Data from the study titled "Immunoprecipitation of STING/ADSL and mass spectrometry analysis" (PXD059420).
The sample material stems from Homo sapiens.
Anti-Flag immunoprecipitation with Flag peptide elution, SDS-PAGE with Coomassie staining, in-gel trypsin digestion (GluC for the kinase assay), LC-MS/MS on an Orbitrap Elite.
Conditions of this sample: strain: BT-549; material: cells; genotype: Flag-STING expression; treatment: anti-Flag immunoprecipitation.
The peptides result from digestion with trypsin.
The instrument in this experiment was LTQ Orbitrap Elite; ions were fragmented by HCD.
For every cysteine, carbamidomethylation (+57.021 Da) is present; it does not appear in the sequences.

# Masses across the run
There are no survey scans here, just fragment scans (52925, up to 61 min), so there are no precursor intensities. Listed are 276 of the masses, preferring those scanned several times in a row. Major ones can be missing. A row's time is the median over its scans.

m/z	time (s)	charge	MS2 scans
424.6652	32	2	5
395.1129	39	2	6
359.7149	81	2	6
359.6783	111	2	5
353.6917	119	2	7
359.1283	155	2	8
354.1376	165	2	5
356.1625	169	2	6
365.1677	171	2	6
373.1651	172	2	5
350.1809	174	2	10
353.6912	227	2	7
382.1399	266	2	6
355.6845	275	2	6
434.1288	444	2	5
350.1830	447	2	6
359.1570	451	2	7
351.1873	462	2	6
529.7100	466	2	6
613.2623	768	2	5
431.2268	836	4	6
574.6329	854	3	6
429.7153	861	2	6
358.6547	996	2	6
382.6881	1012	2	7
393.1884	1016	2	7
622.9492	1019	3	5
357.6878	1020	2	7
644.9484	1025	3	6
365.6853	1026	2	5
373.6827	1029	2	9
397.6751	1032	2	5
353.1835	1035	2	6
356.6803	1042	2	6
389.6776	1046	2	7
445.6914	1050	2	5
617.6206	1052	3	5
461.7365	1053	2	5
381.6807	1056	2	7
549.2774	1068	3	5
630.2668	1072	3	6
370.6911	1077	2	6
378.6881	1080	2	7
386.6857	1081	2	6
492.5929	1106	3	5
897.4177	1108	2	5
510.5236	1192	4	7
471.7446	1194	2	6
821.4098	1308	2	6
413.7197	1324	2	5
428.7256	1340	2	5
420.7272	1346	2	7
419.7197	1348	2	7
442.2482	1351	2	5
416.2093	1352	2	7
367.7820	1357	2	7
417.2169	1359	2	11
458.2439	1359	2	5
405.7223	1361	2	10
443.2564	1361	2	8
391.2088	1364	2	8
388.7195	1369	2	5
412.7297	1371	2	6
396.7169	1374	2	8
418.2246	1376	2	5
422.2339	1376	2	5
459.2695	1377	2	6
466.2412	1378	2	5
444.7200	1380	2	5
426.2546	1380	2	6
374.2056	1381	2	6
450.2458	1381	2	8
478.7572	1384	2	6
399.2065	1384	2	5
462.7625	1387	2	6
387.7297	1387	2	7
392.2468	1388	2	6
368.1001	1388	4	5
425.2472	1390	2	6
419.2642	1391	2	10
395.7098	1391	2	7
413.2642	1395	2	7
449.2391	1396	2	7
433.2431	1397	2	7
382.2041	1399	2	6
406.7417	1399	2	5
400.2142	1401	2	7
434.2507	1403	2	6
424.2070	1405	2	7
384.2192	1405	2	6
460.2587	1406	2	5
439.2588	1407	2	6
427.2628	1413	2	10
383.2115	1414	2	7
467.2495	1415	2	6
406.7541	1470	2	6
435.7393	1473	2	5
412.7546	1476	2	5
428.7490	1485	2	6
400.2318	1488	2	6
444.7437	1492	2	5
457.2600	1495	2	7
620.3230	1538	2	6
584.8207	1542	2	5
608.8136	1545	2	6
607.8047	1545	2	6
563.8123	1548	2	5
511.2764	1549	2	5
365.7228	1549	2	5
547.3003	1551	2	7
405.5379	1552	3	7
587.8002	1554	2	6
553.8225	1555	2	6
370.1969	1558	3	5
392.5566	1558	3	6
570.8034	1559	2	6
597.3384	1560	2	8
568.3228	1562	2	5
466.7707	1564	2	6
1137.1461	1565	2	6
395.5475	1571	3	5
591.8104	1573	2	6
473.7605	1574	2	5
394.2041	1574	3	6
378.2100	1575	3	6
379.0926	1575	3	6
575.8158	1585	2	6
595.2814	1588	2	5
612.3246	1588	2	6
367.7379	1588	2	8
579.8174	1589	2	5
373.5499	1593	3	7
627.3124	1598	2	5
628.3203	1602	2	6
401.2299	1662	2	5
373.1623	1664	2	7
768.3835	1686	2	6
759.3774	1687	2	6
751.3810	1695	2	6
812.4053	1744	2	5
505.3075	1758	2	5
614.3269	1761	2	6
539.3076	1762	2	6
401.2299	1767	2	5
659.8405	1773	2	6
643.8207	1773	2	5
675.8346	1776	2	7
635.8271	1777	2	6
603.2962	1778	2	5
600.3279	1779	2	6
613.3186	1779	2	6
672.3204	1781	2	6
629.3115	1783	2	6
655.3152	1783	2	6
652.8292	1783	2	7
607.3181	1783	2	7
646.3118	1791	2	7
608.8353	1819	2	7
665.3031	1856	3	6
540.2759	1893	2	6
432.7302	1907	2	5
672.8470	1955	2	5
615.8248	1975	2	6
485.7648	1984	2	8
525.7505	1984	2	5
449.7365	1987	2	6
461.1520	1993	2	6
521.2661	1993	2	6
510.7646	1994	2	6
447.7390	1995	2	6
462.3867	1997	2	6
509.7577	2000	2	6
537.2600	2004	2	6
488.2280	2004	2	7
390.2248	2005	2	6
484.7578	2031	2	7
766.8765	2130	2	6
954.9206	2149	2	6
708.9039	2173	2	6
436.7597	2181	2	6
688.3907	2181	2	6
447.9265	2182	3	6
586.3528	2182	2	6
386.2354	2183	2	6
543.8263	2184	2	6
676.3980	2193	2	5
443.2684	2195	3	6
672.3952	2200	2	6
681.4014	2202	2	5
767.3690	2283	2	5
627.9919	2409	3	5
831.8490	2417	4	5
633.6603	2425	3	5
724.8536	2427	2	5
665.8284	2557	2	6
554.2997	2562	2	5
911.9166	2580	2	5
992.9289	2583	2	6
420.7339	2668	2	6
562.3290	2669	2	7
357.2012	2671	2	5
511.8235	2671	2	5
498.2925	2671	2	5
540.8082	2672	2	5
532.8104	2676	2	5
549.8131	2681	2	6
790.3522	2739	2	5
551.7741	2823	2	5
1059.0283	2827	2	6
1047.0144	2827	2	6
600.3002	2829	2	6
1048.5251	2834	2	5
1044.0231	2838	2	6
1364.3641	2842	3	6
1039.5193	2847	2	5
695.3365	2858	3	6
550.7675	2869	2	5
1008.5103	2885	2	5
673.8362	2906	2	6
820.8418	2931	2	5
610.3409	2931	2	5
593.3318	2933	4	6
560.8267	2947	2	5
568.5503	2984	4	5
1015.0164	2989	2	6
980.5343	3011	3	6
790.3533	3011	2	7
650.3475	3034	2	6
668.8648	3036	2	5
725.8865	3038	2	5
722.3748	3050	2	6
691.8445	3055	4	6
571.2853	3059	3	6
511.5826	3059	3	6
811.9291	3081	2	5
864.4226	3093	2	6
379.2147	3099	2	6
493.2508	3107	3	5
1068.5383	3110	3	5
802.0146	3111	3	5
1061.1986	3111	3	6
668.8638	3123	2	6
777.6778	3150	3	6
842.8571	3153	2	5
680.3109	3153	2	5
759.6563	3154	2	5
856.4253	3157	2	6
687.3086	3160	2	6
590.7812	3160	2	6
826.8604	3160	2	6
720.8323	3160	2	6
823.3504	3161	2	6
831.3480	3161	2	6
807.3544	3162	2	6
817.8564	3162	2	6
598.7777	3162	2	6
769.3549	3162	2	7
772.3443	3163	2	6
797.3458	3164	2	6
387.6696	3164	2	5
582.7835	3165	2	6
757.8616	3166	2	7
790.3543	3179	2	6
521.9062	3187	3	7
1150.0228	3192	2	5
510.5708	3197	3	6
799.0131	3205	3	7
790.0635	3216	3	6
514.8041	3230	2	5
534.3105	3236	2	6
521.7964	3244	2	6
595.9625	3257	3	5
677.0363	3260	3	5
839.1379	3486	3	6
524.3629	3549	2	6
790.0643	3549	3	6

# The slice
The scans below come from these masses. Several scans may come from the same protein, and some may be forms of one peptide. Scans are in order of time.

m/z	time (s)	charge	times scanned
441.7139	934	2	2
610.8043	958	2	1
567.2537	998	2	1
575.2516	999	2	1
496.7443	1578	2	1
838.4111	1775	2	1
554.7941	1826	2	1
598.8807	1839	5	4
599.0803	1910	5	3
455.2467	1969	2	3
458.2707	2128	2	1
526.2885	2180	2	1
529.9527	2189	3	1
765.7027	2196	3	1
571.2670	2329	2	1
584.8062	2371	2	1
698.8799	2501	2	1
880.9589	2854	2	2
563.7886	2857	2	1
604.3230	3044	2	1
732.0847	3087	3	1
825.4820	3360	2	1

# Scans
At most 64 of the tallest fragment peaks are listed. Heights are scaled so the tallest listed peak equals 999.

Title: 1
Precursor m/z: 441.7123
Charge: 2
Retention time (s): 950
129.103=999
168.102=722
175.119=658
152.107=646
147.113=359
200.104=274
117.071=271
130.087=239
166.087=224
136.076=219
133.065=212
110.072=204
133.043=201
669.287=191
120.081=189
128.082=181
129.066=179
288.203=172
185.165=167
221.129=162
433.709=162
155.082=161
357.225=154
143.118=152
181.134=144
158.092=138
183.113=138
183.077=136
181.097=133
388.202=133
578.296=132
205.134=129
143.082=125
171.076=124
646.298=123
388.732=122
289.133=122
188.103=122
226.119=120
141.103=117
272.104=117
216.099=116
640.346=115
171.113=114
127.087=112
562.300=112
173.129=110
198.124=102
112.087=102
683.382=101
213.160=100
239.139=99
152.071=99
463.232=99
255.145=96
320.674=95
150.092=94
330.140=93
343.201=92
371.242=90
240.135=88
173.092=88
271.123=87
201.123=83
Best hit: CKVNSGAF
Probability: 35%
Next best: none close
Annotated peaks:
  120.08 Imm-F
  133.04 a1
  166.09 y1
  271.12 b2-H2O
  272.10 b2-NH3
  289.13 b2
  388.20 b3
  646.30 b6

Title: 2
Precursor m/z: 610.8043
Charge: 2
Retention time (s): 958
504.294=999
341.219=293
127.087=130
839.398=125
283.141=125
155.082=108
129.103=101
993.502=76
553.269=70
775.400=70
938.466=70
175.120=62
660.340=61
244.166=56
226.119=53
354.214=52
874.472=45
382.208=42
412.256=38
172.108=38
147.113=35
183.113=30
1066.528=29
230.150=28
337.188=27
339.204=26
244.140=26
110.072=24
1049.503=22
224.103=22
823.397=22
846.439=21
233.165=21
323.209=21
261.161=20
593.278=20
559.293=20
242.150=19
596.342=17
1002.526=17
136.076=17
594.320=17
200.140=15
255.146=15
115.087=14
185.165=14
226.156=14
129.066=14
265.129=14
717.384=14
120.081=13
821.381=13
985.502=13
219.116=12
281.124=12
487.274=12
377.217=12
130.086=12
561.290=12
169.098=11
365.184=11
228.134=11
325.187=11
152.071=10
Best hit: GPQVYTM[Dioxidation]APPK
Probability: 85%
Next best: none close
Annotated peaks:
  127.09 a2
  129.10 y1-H2O
  130.09 y1-NH3
  136.08 Imm-Y
  147.11 y1
  155.08 b2
  226.16 y2-H2O
  244.17 y2
  255.15 a3
  265.13 b3-H2O
  283.14 b3
  323.21 y3-H2O
  325.19 internal PQV
  341.22 y3
  354.21 a4
  365.18 b4-NH3
  382.21 b4
  412.26 y4
  821.38 y7-H2O
  839.40 y7
  938.47 y8
  1049.50 y9-NH3
  1066.53 y9

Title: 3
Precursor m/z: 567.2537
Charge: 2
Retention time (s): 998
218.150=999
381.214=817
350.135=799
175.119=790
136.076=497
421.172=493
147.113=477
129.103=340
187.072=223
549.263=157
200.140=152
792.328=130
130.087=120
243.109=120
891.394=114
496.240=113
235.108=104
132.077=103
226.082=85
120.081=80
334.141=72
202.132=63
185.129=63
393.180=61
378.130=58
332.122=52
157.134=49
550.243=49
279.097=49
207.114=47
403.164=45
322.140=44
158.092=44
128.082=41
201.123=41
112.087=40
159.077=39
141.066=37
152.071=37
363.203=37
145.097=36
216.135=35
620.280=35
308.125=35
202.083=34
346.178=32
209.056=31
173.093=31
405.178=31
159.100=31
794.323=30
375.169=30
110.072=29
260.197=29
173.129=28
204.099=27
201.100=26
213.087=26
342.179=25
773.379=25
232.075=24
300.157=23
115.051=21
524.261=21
Best hit: NQVGDENW[Oxidation]R
Probability: 30%
Next best: none close
Annotated peaks:
  112.09 Imm-R-NH3
  158.09 y1-NH3
  175.12 y1
  226.08 b2-NH3
  243.11 b2
  342.18 b3
  620.28 y4
  792.33 y6
  891.39 y7

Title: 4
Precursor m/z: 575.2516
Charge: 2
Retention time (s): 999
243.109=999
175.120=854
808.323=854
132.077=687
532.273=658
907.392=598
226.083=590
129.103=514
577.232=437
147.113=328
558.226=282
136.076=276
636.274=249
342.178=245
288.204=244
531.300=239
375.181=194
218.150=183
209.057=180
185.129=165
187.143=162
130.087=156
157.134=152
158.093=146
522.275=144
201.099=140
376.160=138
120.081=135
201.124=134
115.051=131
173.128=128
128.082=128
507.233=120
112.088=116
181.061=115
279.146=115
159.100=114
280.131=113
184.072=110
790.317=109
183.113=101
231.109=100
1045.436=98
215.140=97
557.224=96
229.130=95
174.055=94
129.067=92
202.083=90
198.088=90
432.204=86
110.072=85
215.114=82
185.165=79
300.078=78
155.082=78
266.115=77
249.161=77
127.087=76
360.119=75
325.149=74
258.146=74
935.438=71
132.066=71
Best hit: NQVGDENW[Dioxidation]R
Probability: 90%
Next best: none close
Annotated peaks:
  112.09 Imm-R-NH3
  158.09 y1-NH3
  175.12 y1
  215.11 a2
  226.08 b2-NH3
  243.11 b2
  325.15 b3-NH3
  342.18 b3
  375.18 y2-H2O
  507.23 y3
  636.27 y4
  790.32 y6-H2O
  808.32 y6
  907.39 y7

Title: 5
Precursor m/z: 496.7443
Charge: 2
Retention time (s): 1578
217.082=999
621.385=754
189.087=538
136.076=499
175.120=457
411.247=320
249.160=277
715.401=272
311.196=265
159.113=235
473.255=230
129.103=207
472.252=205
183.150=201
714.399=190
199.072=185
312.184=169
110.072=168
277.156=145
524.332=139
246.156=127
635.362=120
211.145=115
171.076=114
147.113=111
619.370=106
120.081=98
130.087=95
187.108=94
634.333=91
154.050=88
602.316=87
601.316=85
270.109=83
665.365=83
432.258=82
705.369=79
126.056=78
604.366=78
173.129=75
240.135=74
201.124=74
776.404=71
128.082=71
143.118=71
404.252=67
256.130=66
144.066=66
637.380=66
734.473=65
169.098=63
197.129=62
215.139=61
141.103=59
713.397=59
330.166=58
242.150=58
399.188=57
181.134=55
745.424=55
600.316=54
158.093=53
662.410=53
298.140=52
Best hit: DTAAW[Oxidation]TVGR
Probability: 90%
Next best: none close
Annotated peaks:
  158.09 y1-NH3
  175.12 y1
  189.09 a2
  199.07 b2-H2O
  217.08 b2
  270.11 b3-H2O
  432.26 y4
  634.33 y5
  705.37 y6
  776.40 y7

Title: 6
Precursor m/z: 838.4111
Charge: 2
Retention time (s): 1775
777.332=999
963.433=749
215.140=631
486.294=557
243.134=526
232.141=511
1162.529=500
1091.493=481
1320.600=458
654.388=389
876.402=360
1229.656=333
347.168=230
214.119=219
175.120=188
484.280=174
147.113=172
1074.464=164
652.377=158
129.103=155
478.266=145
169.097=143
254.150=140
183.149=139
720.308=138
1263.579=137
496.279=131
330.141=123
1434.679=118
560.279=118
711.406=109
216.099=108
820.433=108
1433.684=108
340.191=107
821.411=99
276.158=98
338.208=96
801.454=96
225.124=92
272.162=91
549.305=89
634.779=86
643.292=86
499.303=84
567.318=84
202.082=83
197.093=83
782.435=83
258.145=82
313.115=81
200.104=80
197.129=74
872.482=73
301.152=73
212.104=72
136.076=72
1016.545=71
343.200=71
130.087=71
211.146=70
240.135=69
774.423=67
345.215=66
Best hit: EILGTAQSVGCNVDGR
Probability: 99%
Next best: none close
Annotated peaks:
  175.12 y1
  200.10 internal AQ
  214.12 internal NV
  215.14 a2
  216.10 internal QS
  225.12 b2-H2O
  232.14 y2
  243.13 b2
  254.15 internal LGT-H2O
  272.16 internal LGT
  301.15 internal TAQ
  330.14 y3-NH3
  338.21 b3-H2O
  343.20 internal LGTA
  347.17 y3
  496.28 b5-H2O
  560.28 y5
  567.32 b6-H2O
  720.31 y6
  777.33 y7
  876.40 y8
  963.43 y9
  1074.46 y10-NH3
  1091.49 y10
  1162.53 y11
  1263.58 y12
  1320.60 y13
  1433.68 y14
  1434.68 y14 isotope

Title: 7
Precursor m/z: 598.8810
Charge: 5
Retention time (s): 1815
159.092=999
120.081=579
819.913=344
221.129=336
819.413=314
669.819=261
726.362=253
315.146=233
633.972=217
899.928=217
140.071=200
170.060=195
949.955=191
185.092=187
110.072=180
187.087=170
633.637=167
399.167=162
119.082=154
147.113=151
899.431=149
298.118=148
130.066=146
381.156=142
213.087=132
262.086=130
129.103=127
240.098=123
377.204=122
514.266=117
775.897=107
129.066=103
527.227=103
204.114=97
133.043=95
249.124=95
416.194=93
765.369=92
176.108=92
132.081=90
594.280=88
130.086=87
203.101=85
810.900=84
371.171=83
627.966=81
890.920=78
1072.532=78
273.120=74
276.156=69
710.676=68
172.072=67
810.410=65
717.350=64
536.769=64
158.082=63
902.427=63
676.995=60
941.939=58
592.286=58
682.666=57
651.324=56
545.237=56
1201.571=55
Best hit: ETWQQGNTFTCSVLHEGLHNHHTEK
Probability: 99%
Next best: none close
Annotated peaks:
  110.07 Imm-H
  120.08 Imm-F
  129.10 y1-H2O
  130.09 y1-NH3
  133.04 Imm-C(cam)
  147.11 y1
  159.09 Imm-W
  172.07 internal GN
  203.10 a2
  213.09 b2-H2O
  249.12 y4-NH3++
  262.09 internal TC
  273.12 internal GNT
  276.16 y2
  315.15 internal WQ
  377.20 y3
  399.17 b3-H2O
  416.19 internal TWQ
  514.27 y4
  527.23 b4-H2O
  536.77 y9++
  545.24 b4
  592.29 y10-H2O++
  633.64 y16+++
  633.97 y16+++ isotope
  651.32 y5
  669.82 y11++
  682.67 y17+++
  717.35 y12-H2O++
  726.36 y12++
  765.37 y6
  775.90 y13++
  810.41 y14-H2O++
  810.90 y14-NH3++
  819.41 y14++
  819.91 y14++ isotope
  890.92 y15-NH3++
  899.43 y15++
  899.93 y15++ isotope
  902.43 y7
  949.96 y16++
  1072.53 y9
  1201.57 y10

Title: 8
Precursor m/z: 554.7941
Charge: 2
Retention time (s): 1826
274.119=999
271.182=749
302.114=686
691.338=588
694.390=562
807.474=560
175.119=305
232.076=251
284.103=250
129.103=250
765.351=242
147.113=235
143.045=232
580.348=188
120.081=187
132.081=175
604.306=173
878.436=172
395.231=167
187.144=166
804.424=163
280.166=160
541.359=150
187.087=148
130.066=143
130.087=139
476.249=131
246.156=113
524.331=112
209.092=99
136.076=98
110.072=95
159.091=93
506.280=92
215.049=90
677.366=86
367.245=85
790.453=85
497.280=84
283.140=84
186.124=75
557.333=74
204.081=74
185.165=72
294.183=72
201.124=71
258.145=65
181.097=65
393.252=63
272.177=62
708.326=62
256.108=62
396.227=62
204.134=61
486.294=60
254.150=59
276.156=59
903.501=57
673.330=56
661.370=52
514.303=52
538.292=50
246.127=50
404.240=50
Best hit: DWLNGKTFK
Probability: 99%
Next best: none close
Annotated peaks:
  120.08 Imm-F
  129.10 y1-H2O
  130.09 y1-NH3
  147.11 y1
  159.09 Imm-W
  186.12 internal GK
  274.12 a2
  284.10 b2-H2O
  294.18 y2
  302.11 b2
  395.23 y3
  404.24 y7++
  497.28 y8++
  580.35 y5
  677.37 y6-NH3
  694.39 y6
  790.45 y7-NH3
  807.47 y7

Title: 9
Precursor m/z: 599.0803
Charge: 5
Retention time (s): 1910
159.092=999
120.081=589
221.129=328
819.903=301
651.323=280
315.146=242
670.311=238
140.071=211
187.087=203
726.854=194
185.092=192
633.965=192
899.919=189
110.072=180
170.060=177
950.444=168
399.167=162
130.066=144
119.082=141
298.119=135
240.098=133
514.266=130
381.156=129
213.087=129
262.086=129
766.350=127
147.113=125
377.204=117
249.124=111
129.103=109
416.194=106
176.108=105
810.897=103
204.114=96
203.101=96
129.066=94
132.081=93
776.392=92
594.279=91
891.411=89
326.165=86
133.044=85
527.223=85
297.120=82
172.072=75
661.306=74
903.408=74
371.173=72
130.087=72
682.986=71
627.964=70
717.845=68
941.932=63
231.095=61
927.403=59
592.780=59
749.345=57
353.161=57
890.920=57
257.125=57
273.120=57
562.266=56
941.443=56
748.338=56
Relative to scan 7, the neutral mass is about 1.00 Da heavier. Recurring here: scan 7's y1, y3, y4 and y5. Moved by the same mass, divided by the ion's charge: scan 7's y6 to 766.35, y7 to 903.41, y11++ to 670.31, y12++ to 726.85, y13++ to 776.39.
Best hit: ETWQQGNTFTCSVLHEGLHN[Deamidated]HHTEK
Probability: 99%
Next best: none close
Annotated peaks:
  110.07 Imm-H
  120.08 Imm-F
  129.10 y1-H2O
  130.09 y1-NH3
  133.04 Imm-C(cam)
  147.11 y1
  159.09 Imm-W
  172.07 internal GN
  203.10 a2
  213.09 b2-H2O
  231.10 b2
  249.12 y4-NH3++
  257.13 internal QQ
  262.09 internal TC
  273.12 internal GNT
  315.15 internal WQ
  326.17 y5++
  377.20 y3
  399.17 b3-H2O
  416.19 internal TWQ
  514.27 y4
  527.22 b4-H2O
  592.78 y10-H2O++
  633.97 y16+++
  651.32 y5
  661.31 y11-H2O++
  670.31 y11++
  682.99 y17+++
  717.85 y12-H2O++
  726.85 y12++
  748.34 y6-H2O
  766.35 y6
  776.39 y13++
  810.90 y14-H2O++
  819.90 y14++
  890.92 y15-H2O++
  891.41 y15-NH3++
  899.92 y15++
  903.41 y7
  927.40 b8-H2O
  941.44 y16-H2O++
  941.93 y16-NH3++
  950.44 y16++

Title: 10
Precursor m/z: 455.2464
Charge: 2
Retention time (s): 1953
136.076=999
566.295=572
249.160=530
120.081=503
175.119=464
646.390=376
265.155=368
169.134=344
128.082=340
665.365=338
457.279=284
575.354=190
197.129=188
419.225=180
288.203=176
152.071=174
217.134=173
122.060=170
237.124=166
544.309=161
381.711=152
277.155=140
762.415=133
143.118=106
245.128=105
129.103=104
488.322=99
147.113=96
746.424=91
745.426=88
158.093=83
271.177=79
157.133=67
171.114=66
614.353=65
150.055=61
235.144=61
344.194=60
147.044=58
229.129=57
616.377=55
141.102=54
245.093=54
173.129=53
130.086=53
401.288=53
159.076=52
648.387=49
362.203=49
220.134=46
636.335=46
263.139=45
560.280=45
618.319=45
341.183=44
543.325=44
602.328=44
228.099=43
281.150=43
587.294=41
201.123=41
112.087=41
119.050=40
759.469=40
Best hit: YVVWGTGK
Probability: 35%
Next best: none close
Annotated peaks:
  129.10 y1-H2O
  130.09 y1-NH3
  136.08 Imm-Y
  147.11 y1
  235.14 a2
  245.13 b2-H2O
  263.14 b2
  344.19 b3-H2O
  362.20 b3
  587.29 b5-H2O
  746.42 y7

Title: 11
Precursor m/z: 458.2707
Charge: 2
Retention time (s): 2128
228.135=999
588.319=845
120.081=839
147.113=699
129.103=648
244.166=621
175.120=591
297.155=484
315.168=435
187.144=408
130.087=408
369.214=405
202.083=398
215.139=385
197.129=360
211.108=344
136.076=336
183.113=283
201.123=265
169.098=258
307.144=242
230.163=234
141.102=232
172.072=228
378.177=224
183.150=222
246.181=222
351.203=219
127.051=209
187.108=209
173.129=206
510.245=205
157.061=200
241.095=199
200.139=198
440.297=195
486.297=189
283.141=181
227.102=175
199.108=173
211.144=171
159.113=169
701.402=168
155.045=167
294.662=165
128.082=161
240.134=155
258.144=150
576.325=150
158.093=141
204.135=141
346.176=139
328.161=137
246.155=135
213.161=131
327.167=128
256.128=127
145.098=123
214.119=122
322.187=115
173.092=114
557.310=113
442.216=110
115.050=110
Best hit: ITIPLACK
Probability: 98%
Next best: none close
Annotated peaks:
  129.10 y1-H2O
  130.09 y1-NH3
  147.11 y1
  187.14 a2
  197.13 b2-H2O
  215.14 b2
  294.66 y5++
  307.14 y2
  351.20 y6++
  378.18 y3
  442.22 internal PLAC
  588.32 y5
  701.40 y6

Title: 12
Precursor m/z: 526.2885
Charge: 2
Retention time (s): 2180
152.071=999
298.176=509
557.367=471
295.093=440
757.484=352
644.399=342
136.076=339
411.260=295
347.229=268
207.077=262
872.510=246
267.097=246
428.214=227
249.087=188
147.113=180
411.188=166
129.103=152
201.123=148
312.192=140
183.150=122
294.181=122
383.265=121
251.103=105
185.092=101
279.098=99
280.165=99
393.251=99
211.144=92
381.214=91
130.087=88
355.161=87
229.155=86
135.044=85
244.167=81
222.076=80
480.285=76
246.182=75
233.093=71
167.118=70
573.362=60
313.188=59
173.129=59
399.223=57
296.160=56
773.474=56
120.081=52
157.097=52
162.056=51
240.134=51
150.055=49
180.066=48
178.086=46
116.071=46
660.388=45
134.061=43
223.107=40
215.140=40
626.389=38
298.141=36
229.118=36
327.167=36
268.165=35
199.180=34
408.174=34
Best hit: unassigned

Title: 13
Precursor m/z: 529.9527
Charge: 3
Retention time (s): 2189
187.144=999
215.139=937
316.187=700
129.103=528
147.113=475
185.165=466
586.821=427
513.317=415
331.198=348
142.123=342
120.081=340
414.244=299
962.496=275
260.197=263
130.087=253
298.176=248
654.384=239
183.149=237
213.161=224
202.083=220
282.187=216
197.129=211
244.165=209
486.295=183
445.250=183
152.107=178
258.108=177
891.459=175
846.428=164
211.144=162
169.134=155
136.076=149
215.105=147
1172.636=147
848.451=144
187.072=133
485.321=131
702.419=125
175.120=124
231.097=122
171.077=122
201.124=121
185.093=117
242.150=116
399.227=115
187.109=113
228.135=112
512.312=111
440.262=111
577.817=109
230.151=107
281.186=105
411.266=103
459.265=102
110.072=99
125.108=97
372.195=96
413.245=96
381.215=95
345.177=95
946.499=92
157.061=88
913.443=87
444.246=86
Best hit: LTSNPLASH[Oxidation]DYILK
Probability: 70%
Next best: none close
Annotated peaks:
  110.07 Imm-H
  129.10 y1-H2O
  130.09 y1-NH3
  136.08 Imm-Y
  147.11 y1
  187.14 y3++
  197.13 b2-H2O
  215.14 b2
  260.20 y2
  577.82 y10-H2O++
  586.82 y10++
  891.46 y7
  962.50 y8
  1172.64 y10

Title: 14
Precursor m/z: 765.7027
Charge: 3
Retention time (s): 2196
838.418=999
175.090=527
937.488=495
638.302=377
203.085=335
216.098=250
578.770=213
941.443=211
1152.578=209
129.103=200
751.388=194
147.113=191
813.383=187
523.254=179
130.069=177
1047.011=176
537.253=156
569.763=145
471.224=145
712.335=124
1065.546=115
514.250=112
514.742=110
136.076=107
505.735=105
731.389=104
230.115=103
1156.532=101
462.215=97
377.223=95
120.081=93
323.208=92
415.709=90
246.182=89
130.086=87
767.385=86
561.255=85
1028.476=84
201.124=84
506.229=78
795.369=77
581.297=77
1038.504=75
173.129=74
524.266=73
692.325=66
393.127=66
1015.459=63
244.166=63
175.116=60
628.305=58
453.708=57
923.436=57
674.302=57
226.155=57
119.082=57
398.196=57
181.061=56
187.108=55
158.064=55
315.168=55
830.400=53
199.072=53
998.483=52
Best hit: MAPPKEEMTQSQVSITCMVK
Probability: 99%
Next best: none close
Annotated peaks:
  129.10 y1-H2O
  130.09 y1-NH3
  147.11 y1
  173.13 internal SI-CO
  175.09 a2
  187.11 internal VS
  201.12 internal SI
  203.09 b2
  216.10 internal QS
  226.16 internal PK
  230.12 internal TQ
  246.18 y2
  315.17 internal SQV
  323.21 internal PPK
  377.22 y3
  393.13 internal TCM
  537.25 y4
  581.30 internal PPKEE
  638.30 y5
  712.34 internal PPKEEM
  751.39 y6
  838.42 y7
  937.49 y8
  941.44 y16-NH3++
  998.48 y17++
  1015.46 b9
  1038.50 y18-NH3++
  1047.01 y18++
  1065.55 y9
  1152.58 y10

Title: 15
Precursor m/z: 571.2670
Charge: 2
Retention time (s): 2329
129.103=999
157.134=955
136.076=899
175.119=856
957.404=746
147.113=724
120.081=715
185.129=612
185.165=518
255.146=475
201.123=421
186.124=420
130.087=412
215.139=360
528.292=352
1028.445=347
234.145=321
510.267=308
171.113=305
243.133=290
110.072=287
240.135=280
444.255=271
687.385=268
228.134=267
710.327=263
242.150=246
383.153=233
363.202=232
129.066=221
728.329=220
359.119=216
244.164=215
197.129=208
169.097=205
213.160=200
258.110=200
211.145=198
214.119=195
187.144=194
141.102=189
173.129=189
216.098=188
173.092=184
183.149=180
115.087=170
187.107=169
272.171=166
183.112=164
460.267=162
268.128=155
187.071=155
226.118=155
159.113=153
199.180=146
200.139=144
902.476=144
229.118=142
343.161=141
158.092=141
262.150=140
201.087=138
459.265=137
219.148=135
Best hit: LAGGDW[Dioxidation]FTSR
Probability: 90%
Next best: none close
Annotated peaks:
  120.08 Imm-F
  157.13 a2
  158.09 y1-NH3
  175.12 y1
  185.13 b2
  242.15 b3
  262.15 y2
  363.20 y3
  510.27 y4
  710.33 y5-H2O
  728.33 y5
  957.40 y8
  1028.45 y9

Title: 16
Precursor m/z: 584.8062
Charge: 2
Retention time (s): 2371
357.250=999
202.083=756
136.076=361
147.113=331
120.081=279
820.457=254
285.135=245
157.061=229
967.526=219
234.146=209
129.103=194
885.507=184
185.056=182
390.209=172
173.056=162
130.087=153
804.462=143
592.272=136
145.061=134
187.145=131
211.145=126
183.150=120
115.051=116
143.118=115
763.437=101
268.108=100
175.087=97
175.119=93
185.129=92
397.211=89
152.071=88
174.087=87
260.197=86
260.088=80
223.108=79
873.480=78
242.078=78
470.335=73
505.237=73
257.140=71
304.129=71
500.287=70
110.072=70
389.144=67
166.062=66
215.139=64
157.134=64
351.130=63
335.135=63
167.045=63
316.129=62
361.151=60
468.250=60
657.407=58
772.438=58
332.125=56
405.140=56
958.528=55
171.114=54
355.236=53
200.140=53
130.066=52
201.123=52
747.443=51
Best hit: no peptide assigned

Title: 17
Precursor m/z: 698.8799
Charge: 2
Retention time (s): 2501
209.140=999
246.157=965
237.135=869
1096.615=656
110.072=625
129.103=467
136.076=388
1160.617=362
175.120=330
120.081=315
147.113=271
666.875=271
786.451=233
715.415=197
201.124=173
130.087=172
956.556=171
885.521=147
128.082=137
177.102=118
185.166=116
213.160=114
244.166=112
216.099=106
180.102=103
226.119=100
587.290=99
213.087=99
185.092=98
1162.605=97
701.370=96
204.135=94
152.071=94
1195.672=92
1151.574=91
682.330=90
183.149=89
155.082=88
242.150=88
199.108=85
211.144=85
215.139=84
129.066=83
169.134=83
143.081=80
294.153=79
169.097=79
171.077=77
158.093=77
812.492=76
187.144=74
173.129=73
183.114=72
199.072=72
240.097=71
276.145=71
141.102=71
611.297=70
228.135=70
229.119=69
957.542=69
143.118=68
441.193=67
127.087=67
Best hit: HVGM[Oxidation]AVAGLLADAR
Probability: 90%
Next best: none close
Annotated peaks:
  110.07 Imm-H
  129.07 internal AG
  158.09 y1-NH3
  175.12 y1
  209.14 a2
  228.14 internal VAG
  237.14 b2
  242.15 internal AVA
  246.16 y2
  276.15 b3-H2O
  294.15 b3
  441.19 b4
  611.30 b6
  666.88 precursor-CH4SO++
  682.33 b7
  715.42 y7
  786.45 y8
  885.52 y9
  956.56 y10
  1096.62 y12-CH4SO
  1151.57 b12
  1160.62 y12

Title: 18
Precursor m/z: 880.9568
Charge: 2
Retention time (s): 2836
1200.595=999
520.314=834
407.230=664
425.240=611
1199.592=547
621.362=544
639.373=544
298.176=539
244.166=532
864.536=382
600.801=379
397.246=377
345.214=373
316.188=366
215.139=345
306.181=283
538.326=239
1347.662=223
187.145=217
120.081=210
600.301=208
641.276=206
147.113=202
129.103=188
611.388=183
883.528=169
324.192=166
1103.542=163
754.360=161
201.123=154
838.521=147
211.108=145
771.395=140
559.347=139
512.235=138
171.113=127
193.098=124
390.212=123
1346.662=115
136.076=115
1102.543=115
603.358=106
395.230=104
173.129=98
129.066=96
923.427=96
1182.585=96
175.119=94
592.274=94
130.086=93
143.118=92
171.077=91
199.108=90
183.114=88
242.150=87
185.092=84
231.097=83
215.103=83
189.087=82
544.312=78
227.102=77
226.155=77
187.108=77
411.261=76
Best hit: TLTVFPPSTEELQGNK
Probability: 90%
Next best: none close
Annotated peaks:
  120.08 Imm-F
  129.10 y1-H2O
  130.09 y1-NH3
  147.11 y1
  187.15 a2
  215.14 b2
  298.18 b3-H2O
  316.19 b3
  397.25 b4-H2O
  512.24 internal PPSTE
  544.31 b5-H2O
  600.30 y11++
  641.28 internal PPSTEE
  1102.54 y10
  1199.59 y11
  1346.66 y12

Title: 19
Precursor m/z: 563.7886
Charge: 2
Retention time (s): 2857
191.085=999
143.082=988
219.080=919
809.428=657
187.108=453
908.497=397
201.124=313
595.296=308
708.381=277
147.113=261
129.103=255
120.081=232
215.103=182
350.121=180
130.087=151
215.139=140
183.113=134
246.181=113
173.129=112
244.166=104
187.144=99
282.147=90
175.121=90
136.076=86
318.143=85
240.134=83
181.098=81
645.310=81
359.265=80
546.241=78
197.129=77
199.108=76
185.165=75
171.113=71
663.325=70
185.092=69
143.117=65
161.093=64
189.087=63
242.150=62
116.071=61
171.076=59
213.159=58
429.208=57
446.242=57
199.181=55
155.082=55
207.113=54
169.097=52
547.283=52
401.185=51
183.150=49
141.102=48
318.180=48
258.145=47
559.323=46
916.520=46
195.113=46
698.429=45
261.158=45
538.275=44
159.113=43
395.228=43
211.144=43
Best hit: AM[Oxidation]LSYVW[Oxidation]PK
Probability: 45%
Next best: AM[Oxidation]LSYVWP[Oxidation]K (prob. 15%)
Same sequence; the site is what is uncertain.
Annotated peaks under the best match:
  129.10 y1-H2O
  130.09 y1-NH3
  136.08 Imm-Y
  147.11 y1
  155.08 b2-CH4SO
  191.09 a2
  219.08 b2
  244.17 y2
  401.19 b4-H2O
  446.24 y3
  663.33 b6-H2O
  708.38 y5
  908.50 y7

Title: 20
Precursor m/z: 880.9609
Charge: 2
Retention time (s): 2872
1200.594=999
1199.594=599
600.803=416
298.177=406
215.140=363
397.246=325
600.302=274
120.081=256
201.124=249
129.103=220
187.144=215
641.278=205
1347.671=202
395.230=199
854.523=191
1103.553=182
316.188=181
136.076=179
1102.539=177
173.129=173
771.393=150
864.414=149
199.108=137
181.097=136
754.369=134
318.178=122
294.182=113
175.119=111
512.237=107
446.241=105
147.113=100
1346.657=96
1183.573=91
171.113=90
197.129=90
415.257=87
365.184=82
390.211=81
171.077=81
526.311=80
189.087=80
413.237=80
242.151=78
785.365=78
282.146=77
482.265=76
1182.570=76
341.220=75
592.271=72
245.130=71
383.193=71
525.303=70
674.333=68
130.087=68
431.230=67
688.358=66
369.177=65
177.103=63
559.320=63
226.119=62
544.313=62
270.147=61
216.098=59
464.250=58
Same precursor as scan 18. Shared peaks include scan 18's b2, b3, y1, y10, y11, y11++ and y12.
Best hit: TLTVFPPSTEELQGNK
Probability: 99%
Next best: none close
Annotated peaks:
  120.08 Imm-F
  129.10 y1-H2O
  130.09 y1-NH3
  147.11 y1
  187.14 a2
  197.13 b2-H2O
  215.14 b2
  282.15 internal PPS
  298.18 b3-H2O
  316.19 b3
  318.18 y3
  383.19 internal PPST
  397.25 b4-H2O
  415.26 b4
  446.24 y4
  512.24 internal PPSTE
  544.31 b5-H2O
  559.32 y5
  600.30 y11++
  641.28 internal PPSTEE
  688.36 y6
  1102.54 y10
  1182.57 y11-NH3
  1183.57 y11-NH3 isotope
  1199.59 y11
  1346.66 y12

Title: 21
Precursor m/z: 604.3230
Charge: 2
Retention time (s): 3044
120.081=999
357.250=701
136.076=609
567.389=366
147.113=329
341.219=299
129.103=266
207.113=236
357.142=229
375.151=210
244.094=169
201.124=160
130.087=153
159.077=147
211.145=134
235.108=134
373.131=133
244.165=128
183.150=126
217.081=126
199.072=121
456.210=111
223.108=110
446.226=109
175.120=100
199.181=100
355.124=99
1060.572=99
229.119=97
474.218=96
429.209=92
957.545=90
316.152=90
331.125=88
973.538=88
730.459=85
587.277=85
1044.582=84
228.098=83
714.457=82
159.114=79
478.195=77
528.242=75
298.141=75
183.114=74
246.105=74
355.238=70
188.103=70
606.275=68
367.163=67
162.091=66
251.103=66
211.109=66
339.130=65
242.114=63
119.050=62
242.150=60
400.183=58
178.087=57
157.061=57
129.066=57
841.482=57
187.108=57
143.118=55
Best hit: unassigned

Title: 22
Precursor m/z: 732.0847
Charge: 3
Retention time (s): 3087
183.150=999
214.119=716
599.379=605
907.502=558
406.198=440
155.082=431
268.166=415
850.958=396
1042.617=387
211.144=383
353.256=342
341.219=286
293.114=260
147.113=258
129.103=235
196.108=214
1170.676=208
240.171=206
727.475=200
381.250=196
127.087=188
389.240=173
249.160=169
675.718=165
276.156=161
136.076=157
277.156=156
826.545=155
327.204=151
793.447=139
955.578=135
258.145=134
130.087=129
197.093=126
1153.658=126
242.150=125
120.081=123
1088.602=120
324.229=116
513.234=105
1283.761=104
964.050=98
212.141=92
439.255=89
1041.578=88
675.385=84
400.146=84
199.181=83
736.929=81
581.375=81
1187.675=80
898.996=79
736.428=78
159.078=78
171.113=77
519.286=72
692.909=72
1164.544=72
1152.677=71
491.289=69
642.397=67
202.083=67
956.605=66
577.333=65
Best hit: IGPILDNSTLQSEVKPILEK
Probability: 99%
Next best: none close
Annotated peaks:
  127.09 internal GP-CO
  129.10 y1-H2O
  130.09 y1-NH3
  147.11 y1
  155.08 internal GP
  171.11 b2
  183.15 internal PI-CO
  202.08 internal NS
  211.14 internal PI
  240.17 a3
  242.15 internal LQ
  258.15 y2-H2O
  268.17 b3
  276.16 y2
  324.23 internal PIL
  353.26 a4
  381.25 b4
  389.24 y3
  439.26 internal PILD
  577.33 y10-NH3++
  599.38 y5
  675.39 y18+++
  675.72 y18+++ isotope
  692.91 y12++
  727.48 y6
  736.43 y13++
  736.93 y13++ isotope
  793.45 y14++
  826.55 y7
  850.96 y15++
  899.00 y16-NH3++
  907.50 y16++
  955.58 y8
  964.05 y17++
  1042.62 y9
  1153.66 y10-NH3
  1170.68 y10
  1283.76 y11

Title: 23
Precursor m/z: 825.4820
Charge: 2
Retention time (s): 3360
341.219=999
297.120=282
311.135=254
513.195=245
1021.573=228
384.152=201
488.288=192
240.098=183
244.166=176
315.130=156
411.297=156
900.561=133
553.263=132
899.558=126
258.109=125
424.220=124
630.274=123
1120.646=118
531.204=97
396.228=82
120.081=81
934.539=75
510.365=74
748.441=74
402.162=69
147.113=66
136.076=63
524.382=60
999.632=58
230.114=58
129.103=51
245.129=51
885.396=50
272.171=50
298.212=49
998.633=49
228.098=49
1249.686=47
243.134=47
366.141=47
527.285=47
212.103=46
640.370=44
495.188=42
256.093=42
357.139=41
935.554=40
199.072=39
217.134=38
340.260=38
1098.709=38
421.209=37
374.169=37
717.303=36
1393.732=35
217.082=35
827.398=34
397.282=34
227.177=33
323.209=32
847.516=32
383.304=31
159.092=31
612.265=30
Best hit: QAQ[Ammonia-loss]IEVVPSASALIIK
Probability: 15%
Next best: Q[Ammonia-loss]AQIEVVPSASALIIK (prob. 15%)
Same sequence; the site is what is uncertain.
Annotated peaks under the best match:
  129.10 y1-H2O
  147.11 y1
  311.14 b3
  396.23 a4
  424.22 b4
  553.26 b5
  899.56 y9
  900.56 y9 isotope
  998.63 y10
  999.63 y10 isotope

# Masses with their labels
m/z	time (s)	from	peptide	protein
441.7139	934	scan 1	CKVNSGAF (only a guess)	-
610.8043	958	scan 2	GPQVYTM[Dioxidation]APPK	-
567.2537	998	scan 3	NQVGDENW[Oxidation]R (only a guess)	TNPO1, if the peptide is right
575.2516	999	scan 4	NQVGDENW[Dioxidation]R	TNPO1
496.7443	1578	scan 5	DTAAW[Oxidation]TVGR	KPNB1
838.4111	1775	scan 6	EILGTAQSVGCNVDGR	RPL12
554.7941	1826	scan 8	DWLNGKTFK	-
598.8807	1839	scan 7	ETWQQGNTFTCSVLHEGLHNHHTEK	-
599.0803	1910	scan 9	ETWQQGNTFTCSVLHEGLHN[Deamidated]HHTEK	-
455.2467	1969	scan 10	YVVWGTGK (only a guess)	CDC73, if the peptide is right
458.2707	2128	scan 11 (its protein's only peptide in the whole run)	ITIPLACK	SGPP1 (rests on one peptide)
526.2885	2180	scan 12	no label	-
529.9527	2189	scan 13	LTSNPLASH[Oxidation]DYILK (uncertain)	ERGIC1, if the peptide is right
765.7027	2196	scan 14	MAPPKEEMTQSQVSITCMVK	-
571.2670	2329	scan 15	LAGGDW[Dioxidation]FTSR	PPP2R1A
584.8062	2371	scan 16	no label	-
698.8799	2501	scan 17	HVGM[Oxidation]AVAGLLADAR	PSMA3
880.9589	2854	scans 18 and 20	TLTVFPPSTEELQGNK	-
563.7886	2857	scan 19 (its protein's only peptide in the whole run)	AM[Oxidation]LSYVW[Oxidation]PK (only a guess)	ABCB7, if the peptide is right (rests on one peptide)
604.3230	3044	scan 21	no label	-
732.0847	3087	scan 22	IGPILDNSTLQSEVKPILEK	PPP2R1A
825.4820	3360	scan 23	QAQ[Ammonia-loss]IEVVPSASALIIK (only a guess)	RPL12, if the peptide is right

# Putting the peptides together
- Scans 15 and 22: 2 peptides of Serine/threonine-protein phosphatase 2A 65 kDa regulatory subunit A alpha isoform (PPP2R1A, P30153). These scans cover residues 135-144 and 547-566 of its 589 residues.